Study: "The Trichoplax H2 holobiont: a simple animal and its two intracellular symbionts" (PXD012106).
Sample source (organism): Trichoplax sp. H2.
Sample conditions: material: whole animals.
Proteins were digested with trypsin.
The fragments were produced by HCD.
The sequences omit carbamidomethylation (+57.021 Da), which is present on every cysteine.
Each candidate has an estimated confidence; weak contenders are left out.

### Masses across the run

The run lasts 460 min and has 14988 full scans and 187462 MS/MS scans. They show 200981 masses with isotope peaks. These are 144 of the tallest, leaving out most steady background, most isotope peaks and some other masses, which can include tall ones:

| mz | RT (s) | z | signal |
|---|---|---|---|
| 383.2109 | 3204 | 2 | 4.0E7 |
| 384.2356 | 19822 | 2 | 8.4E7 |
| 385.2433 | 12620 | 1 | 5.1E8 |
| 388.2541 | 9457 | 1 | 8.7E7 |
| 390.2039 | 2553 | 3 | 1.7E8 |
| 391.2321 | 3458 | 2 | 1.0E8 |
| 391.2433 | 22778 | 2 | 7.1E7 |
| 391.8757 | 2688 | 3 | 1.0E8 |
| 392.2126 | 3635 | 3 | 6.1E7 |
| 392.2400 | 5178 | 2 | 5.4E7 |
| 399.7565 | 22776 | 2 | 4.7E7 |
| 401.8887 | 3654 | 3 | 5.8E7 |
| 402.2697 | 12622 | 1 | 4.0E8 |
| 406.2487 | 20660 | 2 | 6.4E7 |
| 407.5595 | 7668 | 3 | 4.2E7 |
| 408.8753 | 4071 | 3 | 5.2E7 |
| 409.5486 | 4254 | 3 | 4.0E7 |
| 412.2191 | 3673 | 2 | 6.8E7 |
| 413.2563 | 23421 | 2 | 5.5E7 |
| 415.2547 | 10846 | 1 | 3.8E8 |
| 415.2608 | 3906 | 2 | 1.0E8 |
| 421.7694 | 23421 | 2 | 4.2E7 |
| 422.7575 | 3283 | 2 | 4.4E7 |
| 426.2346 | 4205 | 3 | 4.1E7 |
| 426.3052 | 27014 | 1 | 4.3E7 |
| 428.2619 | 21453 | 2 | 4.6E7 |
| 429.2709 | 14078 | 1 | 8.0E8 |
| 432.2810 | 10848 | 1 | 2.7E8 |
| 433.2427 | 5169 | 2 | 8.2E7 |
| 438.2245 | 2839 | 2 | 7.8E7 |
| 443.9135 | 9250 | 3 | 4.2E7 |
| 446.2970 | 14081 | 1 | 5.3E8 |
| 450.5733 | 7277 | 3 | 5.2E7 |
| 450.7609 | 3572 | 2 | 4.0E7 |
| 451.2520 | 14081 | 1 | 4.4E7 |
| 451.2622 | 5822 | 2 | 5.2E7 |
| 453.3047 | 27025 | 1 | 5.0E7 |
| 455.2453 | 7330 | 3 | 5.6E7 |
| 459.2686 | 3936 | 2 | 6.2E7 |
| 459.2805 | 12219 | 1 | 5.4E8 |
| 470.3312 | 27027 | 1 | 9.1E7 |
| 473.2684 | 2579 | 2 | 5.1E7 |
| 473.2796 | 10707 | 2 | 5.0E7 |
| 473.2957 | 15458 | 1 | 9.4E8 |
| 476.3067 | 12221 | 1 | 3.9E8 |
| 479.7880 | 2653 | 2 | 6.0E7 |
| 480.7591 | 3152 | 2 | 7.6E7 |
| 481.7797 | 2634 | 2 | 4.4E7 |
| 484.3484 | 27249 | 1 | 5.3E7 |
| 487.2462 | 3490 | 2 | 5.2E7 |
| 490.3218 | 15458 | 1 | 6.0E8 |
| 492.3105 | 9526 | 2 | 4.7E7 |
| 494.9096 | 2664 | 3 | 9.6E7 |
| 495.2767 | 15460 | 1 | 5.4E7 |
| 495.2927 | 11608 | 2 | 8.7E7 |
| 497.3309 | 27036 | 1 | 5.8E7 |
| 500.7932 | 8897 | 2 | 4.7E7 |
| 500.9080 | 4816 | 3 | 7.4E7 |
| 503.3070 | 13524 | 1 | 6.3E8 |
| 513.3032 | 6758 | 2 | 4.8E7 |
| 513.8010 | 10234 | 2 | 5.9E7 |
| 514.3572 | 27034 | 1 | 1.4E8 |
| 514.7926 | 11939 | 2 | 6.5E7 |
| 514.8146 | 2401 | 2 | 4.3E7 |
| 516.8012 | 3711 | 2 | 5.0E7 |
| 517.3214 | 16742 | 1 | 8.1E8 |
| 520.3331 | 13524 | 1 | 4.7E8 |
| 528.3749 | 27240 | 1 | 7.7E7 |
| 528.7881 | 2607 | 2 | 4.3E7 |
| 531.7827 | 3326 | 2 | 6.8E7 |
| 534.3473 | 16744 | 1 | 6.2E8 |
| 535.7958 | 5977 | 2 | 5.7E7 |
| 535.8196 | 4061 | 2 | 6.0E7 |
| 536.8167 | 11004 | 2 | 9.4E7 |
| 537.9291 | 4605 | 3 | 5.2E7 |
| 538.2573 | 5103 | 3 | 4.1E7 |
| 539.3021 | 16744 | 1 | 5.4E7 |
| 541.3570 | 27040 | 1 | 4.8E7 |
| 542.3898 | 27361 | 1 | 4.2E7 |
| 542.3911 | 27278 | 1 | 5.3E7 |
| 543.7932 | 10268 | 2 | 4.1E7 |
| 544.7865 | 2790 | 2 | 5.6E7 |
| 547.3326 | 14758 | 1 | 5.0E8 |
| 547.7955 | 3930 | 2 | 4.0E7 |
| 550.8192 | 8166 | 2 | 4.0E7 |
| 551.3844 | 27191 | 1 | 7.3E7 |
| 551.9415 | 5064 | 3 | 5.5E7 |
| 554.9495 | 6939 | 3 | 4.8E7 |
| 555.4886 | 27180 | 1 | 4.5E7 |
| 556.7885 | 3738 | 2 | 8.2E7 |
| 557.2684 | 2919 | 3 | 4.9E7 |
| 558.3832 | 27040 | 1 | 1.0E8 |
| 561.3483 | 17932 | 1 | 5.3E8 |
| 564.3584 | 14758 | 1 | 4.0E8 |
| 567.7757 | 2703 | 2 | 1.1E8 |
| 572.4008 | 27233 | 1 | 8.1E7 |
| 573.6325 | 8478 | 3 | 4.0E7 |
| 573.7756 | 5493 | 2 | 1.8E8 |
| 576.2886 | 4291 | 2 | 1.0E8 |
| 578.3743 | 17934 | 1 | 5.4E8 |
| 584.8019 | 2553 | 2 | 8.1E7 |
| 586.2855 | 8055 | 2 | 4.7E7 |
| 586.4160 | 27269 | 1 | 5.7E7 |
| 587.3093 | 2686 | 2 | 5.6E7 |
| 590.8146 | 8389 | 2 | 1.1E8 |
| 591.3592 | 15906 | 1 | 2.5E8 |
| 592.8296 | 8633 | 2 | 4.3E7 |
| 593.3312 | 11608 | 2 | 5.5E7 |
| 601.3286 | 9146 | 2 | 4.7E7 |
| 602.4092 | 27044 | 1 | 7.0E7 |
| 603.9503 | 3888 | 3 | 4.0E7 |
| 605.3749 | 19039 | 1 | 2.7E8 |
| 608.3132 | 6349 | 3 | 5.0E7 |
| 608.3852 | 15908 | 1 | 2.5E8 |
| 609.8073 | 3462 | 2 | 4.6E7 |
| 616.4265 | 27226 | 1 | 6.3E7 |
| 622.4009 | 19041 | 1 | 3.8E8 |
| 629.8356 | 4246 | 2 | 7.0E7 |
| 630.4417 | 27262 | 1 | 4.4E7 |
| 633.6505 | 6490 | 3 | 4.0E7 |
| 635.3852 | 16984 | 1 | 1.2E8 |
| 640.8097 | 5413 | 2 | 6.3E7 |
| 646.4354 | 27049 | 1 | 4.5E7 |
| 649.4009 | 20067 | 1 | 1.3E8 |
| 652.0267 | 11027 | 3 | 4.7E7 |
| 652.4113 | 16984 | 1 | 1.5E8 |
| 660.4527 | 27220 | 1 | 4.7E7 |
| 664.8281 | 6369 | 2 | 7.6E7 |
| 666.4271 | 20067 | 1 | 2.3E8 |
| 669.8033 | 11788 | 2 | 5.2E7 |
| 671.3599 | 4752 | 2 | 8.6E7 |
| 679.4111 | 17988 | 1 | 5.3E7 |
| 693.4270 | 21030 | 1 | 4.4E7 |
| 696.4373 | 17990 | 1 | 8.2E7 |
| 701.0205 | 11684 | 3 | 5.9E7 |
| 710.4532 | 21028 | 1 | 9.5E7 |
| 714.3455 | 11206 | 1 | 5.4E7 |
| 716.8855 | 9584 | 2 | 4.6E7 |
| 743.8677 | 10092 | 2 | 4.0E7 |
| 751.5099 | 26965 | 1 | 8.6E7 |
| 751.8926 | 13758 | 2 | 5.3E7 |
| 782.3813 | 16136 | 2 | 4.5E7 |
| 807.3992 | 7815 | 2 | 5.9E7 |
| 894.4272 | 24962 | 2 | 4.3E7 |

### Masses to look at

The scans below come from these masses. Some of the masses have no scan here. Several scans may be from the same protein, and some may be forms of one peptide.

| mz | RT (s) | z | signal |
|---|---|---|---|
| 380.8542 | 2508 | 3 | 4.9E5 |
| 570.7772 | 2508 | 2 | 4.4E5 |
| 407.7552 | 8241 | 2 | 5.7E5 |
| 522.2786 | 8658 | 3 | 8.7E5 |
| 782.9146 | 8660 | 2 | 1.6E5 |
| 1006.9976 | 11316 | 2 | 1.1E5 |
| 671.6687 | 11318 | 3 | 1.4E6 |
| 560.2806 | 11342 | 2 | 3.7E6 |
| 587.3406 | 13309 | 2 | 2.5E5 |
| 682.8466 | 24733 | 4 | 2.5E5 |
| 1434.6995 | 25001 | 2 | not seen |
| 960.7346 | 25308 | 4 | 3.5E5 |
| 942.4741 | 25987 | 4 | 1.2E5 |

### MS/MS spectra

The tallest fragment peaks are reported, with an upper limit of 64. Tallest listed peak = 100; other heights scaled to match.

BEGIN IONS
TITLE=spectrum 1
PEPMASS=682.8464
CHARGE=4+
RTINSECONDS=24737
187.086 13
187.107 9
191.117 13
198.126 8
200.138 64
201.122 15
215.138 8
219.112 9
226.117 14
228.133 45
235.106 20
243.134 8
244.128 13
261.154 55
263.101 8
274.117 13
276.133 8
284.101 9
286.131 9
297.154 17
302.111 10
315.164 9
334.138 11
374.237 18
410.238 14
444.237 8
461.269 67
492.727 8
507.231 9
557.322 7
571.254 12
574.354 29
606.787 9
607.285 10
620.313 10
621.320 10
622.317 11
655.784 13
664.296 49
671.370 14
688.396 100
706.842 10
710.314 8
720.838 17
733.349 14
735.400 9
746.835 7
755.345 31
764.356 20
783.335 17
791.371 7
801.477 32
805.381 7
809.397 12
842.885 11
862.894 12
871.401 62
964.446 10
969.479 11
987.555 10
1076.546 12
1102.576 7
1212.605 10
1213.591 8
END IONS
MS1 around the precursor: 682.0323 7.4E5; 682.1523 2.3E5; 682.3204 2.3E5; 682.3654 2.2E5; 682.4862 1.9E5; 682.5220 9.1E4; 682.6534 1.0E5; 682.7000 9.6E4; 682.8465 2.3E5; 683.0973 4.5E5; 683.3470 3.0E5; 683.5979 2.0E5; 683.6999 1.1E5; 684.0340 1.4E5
Marked peaks:
  261.154 y2 +NK
  374.237 y3 +I
  461.269 y4 +S
  574.354 y5 +I
  688.396 y6 +N
  801.477 y7 +L
  987.555 y8 +W
  1102.576 y9 +D
  228.133 b2 +NL
  733.349 b6
  492.727 b8^2+ +NH
  606.787 b10^2+ +LD
  664.296 b11^2+ +D
  720.838 b12^2+ +I
  764.356 b13^2+ +S
  871.401 b15^2+ +VD
  964.446 b16^2+ +W
  244.128 y2-NH3
  557.322 y5-NH3
  671.370 y6-NH3
  655.784 b11-NH3^2+
  755.345 b13-H2O^2+
  805.381 b14-NH3^2+
  862.894 b15-NH3^2+
  200.138 a2
  187.107 int. SV
  201.122 int. IS
  235.106 int. DF-CO
  263.101 int. DF
  274.117 int. DW-CO
  297.154 int. NIS-H2O
  302.111 int. DW
  315.164 int. NIS
  607.285 b10^2+ isotope
Candidate sequences:
1. NLKDFDNHLDDISVDWLNISINK	0.99
From: MPN domain-containing protein (TRIADDRAFT_29978, B3S6U6, Trichoplax adhaerens)

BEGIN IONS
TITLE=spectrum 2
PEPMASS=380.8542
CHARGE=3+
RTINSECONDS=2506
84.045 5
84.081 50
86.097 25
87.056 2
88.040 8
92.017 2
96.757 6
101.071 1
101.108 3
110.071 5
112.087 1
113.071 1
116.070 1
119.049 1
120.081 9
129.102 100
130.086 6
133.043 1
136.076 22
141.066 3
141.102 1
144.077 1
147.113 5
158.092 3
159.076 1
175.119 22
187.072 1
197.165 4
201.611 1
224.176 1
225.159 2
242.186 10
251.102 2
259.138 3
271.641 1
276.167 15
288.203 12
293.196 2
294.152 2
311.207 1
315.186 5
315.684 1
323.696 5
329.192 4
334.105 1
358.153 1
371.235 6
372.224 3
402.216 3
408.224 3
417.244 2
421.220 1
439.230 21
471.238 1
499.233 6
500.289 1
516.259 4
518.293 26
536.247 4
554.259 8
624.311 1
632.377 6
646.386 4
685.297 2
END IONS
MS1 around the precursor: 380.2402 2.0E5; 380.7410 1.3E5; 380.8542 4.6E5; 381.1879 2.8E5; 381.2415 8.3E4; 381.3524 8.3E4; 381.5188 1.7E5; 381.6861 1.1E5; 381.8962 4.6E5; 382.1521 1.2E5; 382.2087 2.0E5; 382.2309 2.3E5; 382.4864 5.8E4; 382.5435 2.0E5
Marked peaks:
  175.119 y1 +R
  276.167 y2 +T
  439.230 y3 +Y
  554.259 y4 +D
  242.186 b2 +KL
  402.216 b3 +C
  201.611 b3^2+
  516.259 b4 +N
  294.152 b5^2+ +A
  158.092 y1-NH3
  259.138 y2-NH3
  421.220 y3-H2O
  536.247 y4-H2O
  224.176 b2-H2O
  225.159 b2-NH3
  499.233 b4-NH3
  685.297 b6-NH3
  101.108 a1
  84.081 Imm-K-NH3
  86.097 Imm-L/I
  87.056 Imm-N
  88.040 Imm-D
  112.087 Imm-R-NH3
  133.043 Imm-C(cam)
  136.076 Imm-Y
Candidate sequences:
1. KLCNADYTR	0.99
From: C2 domain-containing protein (TRIADDRAFT_33811, B3SD98, Trichoplax adhaerens)

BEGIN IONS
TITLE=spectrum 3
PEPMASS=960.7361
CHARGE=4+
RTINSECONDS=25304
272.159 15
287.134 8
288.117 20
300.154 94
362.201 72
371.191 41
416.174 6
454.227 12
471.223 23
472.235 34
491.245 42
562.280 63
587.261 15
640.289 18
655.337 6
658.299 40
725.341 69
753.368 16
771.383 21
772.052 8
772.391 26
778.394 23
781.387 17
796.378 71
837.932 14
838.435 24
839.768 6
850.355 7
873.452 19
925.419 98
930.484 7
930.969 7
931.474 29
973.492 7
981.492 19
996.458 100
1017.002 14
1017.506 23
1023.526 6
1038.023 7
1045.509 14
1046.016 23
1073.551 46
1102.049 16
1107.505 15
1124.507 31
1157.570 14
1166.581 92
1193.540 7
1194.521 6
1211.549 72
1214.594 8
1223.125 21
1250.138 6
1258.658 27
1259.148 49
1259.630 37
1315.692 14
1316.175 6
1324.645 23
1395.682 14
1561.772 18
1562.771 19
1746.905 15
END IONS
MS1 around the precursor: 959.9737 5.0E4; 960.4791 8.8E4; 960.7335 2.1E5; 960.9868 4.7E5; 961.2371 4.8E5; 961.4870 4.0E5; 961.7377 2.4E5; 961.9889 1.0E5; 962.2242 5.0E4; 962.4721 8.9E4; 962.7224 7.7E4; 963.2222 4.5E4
Marked peaks:
  362.201 y3 +SQK
  491.245 y4 +E
  562.280 y5 +A
  725.341 y6 +Y
  796.378 y7 +A
  925.419 y8 +E
  996.458 y9 +A
  1124.507 y10 +Q
  1211.549 y11 +S
  1324.645 y12 +L
  1395.682 y13 +A
  300.154 b3 +DAL
  371.191 b4 +A
  472.235 b5 +T
  587.261 b6 +D
  658.299 b7 +A
  771.383 b8 +I
  931.474 b18^2+
  1045.509 b20^2+ +PM
  1102.049 b21^2+ +L
  1166.581 b22^2+ +E
  1223.125 b23^2+ +I
  1258.658 b24^2+ +A
  1107.505 y10-NH3
  1193.540 y11-H2O
  1194.521 y11-NH3
  981.492 y18-NH3^2+
  454.227 b5-H2O
  640.289 b7-H2O
  753.368 b8-H2O
  1157.570 b22-H2O^2+
  272.159 a3
  287.134 int. SQA
  288.117 int. ATD
  416.174 int. SQAE
  471.223 int. PMLE
  1046.016 b20^2+ isotope
Candidate sequences:
1. DALATDAIPLFHTSHGLTPMLEIALSQAEAYAESQK	0.99
From: MPN domain-containing protein (TRIADDRAFT_29978, B3S6U6, Trichoplax adhaerens)

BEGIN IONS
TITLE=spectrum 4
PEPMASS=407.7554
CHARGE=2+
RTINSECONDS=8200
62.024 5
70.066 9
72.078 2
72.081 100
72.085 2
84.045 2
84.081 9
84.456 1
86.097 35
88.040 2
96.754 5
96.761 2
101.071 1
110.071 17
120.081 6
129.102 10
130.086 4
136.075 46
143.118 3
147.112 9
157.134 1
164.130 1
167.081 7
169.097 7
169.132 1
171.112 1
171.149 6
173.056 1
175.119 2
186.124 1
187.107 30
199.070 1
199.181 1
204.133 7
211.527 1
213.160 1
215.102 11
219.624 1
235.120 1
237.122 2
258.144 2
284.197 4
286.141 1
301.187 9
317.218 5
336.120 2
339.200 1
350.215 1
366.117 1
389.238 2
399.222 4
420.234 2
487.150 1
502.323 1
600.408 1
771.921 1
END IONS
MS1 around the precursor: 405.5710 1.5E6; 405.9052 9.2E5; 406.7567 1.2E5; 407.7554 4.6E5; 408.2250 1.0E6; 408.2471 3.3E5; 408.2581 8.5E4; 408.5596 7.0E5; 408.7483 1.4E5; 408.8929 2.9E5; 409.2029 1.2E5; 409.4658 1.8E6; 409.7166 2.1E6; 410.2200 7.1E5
Marked peaks:
  147.112 y1 +K
  204.133 y2 +G
  317.218 y3 +I
  600.408 y6 +GLL
  215.102 b2 +VD
  129.102 y1-H2O
  130.086 y1-NH3
  186.124 y2-H2O
  187.107 a2
  143.118 int. GL-CO
  171.112 int. GL
  173.056 int. DG
  284.197 int. GLL
  286.141 int. DGL
  399.222 int. DGLL
  72.081 Imm-V
  84.081 Imm-K-NH3
  86.097 Imm-L/I
  88.040 Imm-D
Candidate sequences:
1. VDGLLIGK	0.90
From: MPN domain-containing protein (TRIADDRAFT_29978, B3S6U6, Trichoplax adhaerens)

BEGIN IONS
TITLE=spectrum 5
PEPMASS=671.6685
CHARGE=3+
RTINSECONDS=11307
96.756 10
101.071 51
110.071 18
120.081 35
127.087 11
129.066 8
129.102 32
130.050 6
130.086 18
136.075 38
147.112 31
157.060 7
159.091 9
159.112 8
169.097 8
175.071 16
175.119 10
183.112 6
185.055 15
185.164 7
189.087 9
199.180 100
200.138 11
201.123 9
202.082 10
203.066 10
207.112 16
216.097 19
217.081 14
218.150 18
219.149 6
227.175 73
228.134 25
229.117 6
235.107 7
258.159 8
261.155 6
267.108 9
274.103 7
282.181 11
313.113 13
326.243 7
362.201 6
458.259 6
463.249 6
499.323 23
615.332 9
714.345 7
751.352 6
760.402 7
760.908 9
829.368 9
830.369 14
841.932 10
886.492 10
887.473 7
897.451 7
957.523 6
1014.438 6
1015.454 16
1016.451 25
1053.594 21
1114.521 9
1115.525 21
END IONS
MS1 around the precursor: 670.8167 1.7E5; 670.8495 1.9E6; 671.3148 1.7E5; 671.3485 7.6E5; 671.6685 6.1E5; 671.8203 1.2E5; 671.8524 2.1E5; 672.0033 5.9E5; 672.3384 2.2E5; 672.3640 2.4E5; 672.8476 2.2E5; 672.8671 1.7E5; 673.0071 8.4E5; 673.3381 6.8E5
Marked peaks:
  147.112 y1 +K
  218.150 y2 +A
  499.323 y5 +PAL
  1053.594 y10
  760.402 y14^2+
  841.932 y15^2+ +Y
  203.066 b2 +DS
  129.102 y1-H2O
  130.086 y1-NH3
  200.138 y2-H2O
  201.123 y2-NH3
  897.451 y16-NH3^2+
  185.055 b2-H2O
  313.113 b3-H2O
  175.071 a2
  282.181 int. LPA
  101.071 Imm-Q
  110.071 Imm-H
  136.075 Imm-Y
  760.908 y14^2+ isotope
Candidate sequences:
1. DSQYSLEHPNETLPALAK	0.90
From: MPN domain-containing protein (TRIADDRAFT_29978, B3S6U6, Trichoplax adhaerens)

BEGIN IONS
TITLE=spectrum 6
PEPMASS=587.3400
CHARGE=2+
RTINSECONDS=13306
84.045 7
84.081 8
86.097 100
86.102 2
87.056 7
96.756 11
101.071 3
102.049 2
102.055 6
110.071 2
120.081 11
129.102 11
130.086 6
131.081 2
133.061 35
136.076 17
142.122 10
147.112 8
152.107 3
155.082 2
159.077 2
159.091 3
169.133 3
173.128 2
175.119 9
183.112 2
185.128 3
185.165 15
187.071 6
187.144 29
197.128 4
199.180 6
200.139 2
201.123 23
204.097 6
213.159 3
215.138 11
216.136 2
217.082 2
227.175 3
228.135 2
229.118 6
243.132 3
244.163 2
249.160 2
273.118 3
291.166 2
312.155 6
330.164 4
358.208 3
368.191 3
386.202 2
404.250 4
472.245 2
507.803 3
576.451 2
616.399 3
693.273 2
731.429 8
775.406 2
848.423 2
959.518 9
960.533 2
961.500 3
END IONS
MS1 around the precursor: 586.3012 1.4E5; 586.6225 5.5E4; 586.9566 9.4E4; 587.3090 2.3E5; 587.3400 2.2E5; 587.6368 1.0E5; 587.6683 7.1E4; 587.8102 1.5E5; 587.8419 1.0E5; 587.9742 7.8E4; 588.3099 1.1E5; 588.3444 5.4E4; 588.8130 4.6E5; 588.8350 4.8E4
Marked peaks:
  147.112 y1 +K
  291.166 y3 +GS
  404.250 y4 +I
  616.399 y6 +VI
  731.429 y7 +D
  215.138 b2 +LT
  330.164 b3 +D
  129.102 y1-H2O
  130.086 y1-NH3
  216.136 y2-H2O
  197.128 b2-H2O
  312.155 b3-H2O
  187.144 a2
  84.081 Imm-K-NH3
  86.097 Imm-L/I
Candidate sequences:
1. LTDLDVIIGSK	0.99
From: Uncharacterized protein (TRIADDRAFT_52509, B3RIS5, Trichoplax adhaerens)

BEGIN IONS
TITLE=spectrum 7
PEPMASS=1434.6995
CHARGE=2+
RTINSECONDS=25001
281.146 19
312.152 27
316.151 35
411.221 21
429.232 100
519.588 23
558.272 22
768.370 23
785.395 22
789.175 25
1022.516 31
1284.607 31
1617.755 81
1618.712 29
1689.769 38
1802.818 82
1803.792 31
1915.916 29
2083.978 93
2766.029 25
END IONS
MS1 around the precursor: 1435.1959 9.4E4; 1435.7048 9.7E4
Marked peaks:
  1022.516 y9
  1284.607 y11 +FD
  1617.755 y14 +GEF
  1802.818 y16 +NA
  1915.916 y17 +L
  2083.978 y19 +PA
  429.232 b4
  785.395 b7 +IEN
  312.152 b3-H2O
  411.221 b4-H2O
  768.370 b7-NH3
  316.151 int. SEV
Candidate sequences:
1. LSEVIENPALNAGEFFDSLDSSSWLK	0.90
From: Myotubularin phosphatase domain-containing protein (TRIADDRAFT_56124, B3RX90, Trichoplax adhaerens)

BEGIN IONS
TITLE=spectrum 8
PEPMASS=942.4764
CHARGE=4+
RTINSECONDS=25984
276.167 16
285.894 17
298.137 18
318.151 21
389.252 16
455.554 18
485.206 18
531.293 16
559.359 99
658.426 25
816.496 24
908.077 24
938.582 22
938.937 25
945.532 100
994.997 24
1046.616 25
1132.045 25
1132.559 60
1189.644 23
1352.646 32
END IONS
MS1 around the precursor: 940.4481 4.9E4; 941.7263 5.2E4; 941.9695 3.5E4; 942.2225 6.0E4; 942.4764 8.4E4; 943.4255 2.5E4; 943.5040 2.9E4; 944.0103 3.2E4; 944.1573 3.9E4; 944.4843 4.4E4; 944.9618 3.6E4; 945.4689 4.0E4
Marked peaks:
  276.167 y2 +TR
  389.252 y3 +L
  559.359 y5 +GL
  658.426 y6 +V
  816.496 y8 +SA
  945.532 y9 +E
  318.151 b3 +SMV
Candidate sequences:
1. SMVLNIKEEEDRLTSEICNIEDTVESAVGLLTR selected as M+3	0.40
2. SMVLN(deam)IKEEEDRLTSEICNIEDTVESAVGLLTR selected as M+2	0.20
From: Uncharacterized protein (TRIADDRAFT_52509, B3RIS5, Trichoplax adhaerens), if the peptide is right

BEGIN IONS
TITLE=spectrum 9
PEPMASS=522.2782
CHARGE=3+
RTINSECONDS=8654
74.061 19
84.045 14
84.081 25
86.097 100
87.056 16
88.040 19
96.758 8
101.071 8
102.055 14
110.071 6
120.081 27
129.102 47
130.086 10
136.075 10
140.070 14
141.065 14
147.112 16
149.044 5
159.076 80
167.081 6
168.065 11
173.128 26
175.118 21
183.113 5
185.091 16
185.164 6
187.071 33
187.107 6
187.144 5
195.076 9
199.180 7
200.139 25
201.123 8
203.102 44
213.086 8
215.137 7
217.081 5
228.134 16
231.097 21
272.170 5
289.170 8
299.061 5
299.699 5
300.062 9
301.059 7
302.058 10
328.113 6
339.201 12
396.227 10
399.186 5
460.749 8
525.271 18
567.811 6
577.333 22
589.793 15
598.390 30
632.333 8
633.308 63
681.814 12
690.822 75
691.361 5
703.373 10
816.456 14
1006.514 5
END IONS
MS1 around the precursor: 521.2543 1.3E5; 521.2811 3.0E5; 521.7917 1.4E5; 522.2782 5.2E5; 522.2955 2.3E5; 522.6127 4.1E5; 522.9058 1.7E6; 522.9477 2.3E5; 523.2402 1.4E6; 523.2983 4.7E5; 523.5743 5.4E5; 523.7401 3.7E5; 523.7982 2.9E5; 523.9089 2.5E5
Marked peaks:
  147.112 y1 +K
  74.061 y1^2+
  577.333 y5
  289.170 y5^2+
  1006.514 y9
  567.811 y10^2+ +K
  231.097 b2 +TE
  129.102 y1-H2O
  130.086 y1-NH3
  213.086 b2-H2O
  203.102 a2
  84.045 Imm-E-H2O
  84.081 Imm-K-NH3
  86.097 Imm-L/I
  87.056 Imm-N
  88.040 Imm-D
  102.055 Imm-E
  120.081 Imm-F
Candidate sequences:
1. TESIKDSLNPSFVK	0.90
From: C2 domain-containing protein (TRIADDRAFT_33811, B3SD98, Trichoplax adhaerens)

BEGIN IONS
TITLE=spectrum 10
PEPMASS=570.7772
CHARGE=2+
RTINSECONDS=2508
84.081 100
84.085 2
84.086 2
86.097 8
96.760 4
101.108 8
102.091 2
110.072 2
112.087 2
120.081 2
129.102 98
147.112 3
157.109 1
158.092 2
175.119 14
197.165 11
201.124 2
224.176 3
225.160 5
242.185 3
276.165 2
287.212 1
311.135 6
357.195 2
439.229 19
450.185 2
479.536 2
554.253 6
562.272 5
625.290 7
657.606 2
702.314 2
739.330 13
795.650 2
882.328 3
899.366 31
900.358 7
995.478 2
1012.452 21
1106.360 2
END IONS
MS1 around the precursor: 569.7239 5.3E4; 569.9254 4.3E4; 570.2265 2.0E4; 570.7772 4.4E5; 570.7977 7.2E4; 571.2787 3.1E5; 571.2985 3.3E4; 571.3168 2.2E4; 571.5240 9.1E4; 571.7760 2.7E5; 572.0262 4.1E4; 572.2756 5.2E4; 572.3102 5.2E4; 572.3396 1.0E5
Same neutral mass as scan 2, at another charge and at about the same time. Recurring here: that scan's b2, y1, y2, y3 and y4.
Marked peaks:
  175.119 y1 +R
  276.165 y2 +T
  439.229 y3 +Y
  554.253 y4 +D
  625.290 y5 +A
  739.330 y6 +N
  899.366 y7 +C
  450.185 y7^2+
  1012.452 y8 +L
  242.185 b2 +KL
  702.314 b6
  157.109 y1-H2O
  158.092 y1-NH3
  882.328 y7-NH3
  224.176 b2-H2O
  225.160 b2-NH3
  101.108 a1
  562.272 p-NH3^2+
  84.081 Imm-K-NH3
  86.097 Imm-L/I
  112.087 Imm-R-NH3
Candidate sequences:
1. KLCNADYTR	0.99
From: C2 domain-containing protein (TRIADDRAFT_33811, B3SD98, Trichoplax adhaerens)

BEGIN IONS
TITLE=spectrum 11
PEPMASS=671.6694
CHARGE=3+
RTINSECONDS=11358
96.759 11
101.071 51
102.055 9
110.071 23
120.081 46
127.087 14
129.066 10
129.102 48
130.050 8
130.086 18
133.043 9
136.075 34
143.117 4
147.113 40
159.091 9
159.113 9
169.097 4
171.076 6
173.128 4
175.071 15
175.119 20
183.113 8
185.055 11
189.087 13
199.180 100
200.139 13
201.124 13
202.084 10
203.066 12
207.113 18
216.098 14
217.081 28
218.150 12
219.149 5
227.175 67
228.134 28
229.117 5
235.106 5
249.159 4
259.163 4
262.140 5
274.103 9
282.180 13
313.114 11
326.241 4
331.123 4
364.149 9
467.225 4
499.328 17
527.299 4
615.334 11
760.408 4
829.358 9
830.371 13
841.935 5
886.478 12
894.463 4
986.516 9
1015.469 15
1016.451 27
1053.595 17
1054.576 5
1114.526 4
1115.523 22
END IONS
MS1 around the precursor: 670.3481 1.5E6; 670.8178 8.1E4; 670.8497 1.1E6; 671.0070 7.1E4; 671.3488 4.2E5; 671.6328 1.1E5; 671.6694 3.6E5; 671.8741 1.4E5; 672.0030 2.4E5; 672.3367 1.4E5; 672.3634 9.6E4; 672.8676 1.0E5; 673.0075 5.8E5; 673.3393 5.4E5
The same precursor as scan 5. Shared peaks include that scan's b2, y1, y2, y5, y10, y14^2+ and y15^2+.
Marked peaks:
  147.113 y1 +K
  218.150 y2 +A
  499.328 y5 +PAL
  1053.595 y10
  527.299 y10^2+
  760.408 y14^2+
  841.935 y15^2+ +Y
  203.066 b2 +DS
  331.123 b3 +Q
  129.102 y1-H2O
  130.086 y1-NH3
  200.139 y2-H2O
  201.124 y2-NH3
  185.055 b2-H2O
  313.114 b3-H2O
  175.071 a2
  282.180 int. LPA
  467.225 int. SLEH
  101.071 Imm-Q
  102.055 Imm-E
  110.071 Imm-H
  136.075 Imm-Y
Candidate sequences:
1. DSQYSLEHPNETLPALAK	0.90
From: MPN domain-containing protein (TRIADDRAFT_29978, B3S6U6, Trichoplax adhaerens)

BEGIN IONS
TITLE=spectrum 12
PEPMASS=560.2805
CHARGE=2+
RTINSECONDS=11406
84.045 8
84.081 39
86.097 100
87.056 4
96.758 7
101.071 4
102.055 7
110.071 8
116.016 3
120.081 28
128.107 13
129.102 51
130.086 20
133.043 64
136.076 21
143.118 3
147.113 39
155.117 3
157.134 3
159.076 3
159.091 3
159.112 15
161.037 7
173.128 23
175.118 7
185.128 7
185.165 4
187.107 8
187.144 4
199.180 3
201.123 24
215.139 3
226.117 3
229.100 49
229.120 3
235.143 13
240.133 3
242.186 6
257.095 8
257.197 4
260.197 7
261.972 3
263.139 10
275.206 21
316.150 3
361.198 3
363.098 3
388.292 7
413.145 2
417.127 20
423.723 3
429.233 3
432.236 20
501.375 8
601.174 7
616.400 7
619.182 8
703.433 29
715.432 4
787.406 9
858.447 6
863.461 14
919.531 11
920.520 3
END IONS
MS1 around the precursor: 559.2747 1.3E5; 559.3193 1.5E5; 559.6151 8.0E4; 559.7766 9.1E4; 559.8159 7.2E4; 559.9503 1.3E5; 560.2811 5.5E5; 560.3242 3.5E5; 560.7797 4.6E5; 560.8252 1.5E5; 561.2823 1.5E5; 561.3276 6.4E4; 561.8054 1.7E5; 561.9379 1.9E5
Marked peaks: -
Candidate sequences: no reliable match

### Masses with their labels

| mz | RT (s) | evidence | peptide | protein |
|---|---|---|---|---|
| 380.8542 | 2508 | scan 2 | KLCNADYTR | C2 domain-containing protein (B3SD98) |
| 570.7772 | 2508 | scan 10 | KLCNADYTR | C2 domain-containing protein (B3SD98) |
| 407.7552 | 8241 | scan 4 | VDGLLIGK | MPN domain-containing protein (B3S6U6) |
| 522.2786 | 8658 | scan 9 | TESIKDSLNPSFVK | C2 domain-containing protein (B3SD98) |
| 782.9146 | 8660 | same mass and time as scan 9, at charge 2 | TESIKDSLNPSFVK | C2 domain-containing protein (B3SD98) |
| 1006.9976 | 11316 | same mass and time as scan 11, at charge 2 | DSQYSLEHPNETLPALAK | MPN domain-containing protein (B3S6U6) |
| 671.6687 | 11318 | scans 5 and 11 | DSQYSLEHPNETLPALAK | MPN domain-containing protein (B3S6U6) |
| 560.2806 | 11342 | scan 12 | unknown | - |
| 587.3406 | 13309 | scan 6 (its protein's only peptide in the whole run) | LTDLDVIIGSK | Uncharacterized protein (B3RIS5) (rests on one peptide) |
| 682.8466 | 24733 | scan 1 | NLKDFDNHLDDISVDWLNISINK | MPN domain-containing protein (B3S6U6) |
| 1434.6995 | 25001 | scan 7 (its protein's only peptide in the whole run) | LSEVIENPALNAGEFFDSLDSSSWLK | Myotubularin phosphatase domain-containing protein (B3RX90) (rests on one peptide) |
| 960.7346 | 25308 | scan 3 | DALATDAIPLFHTSHGLTPMLEIALSQAEAYAESQK | MPN domain-containing protein (B3S6U6) |
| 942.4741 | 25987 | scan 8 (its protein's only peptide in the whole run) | SMVLNIKEEEDRLTSEICNIEDTVESAVGLLTR selected as M+3 (only a guess) | Uncharacterized protein (B3RIS5), if the peptide is right (rests on one peptide) |

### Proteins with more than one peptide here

- Scans 1, 3, 4, 5 and 11: 4 peptides of MPN domain-containing protein (TRIADDRAFT_29978, B3S6U6, Trichoplax adhaerens). These scans cover residues 28-35, 42-77, 146-163 and 172-194 of its 200 residues.
- Scans 2, 9 and 10: 2 peptides of C2 domain-containing protein (TRIADDRAFT_33811, B3SD98, Trichoplax adhaerens). These scans cover residues 55-68 and 207-215 of its 545 residues.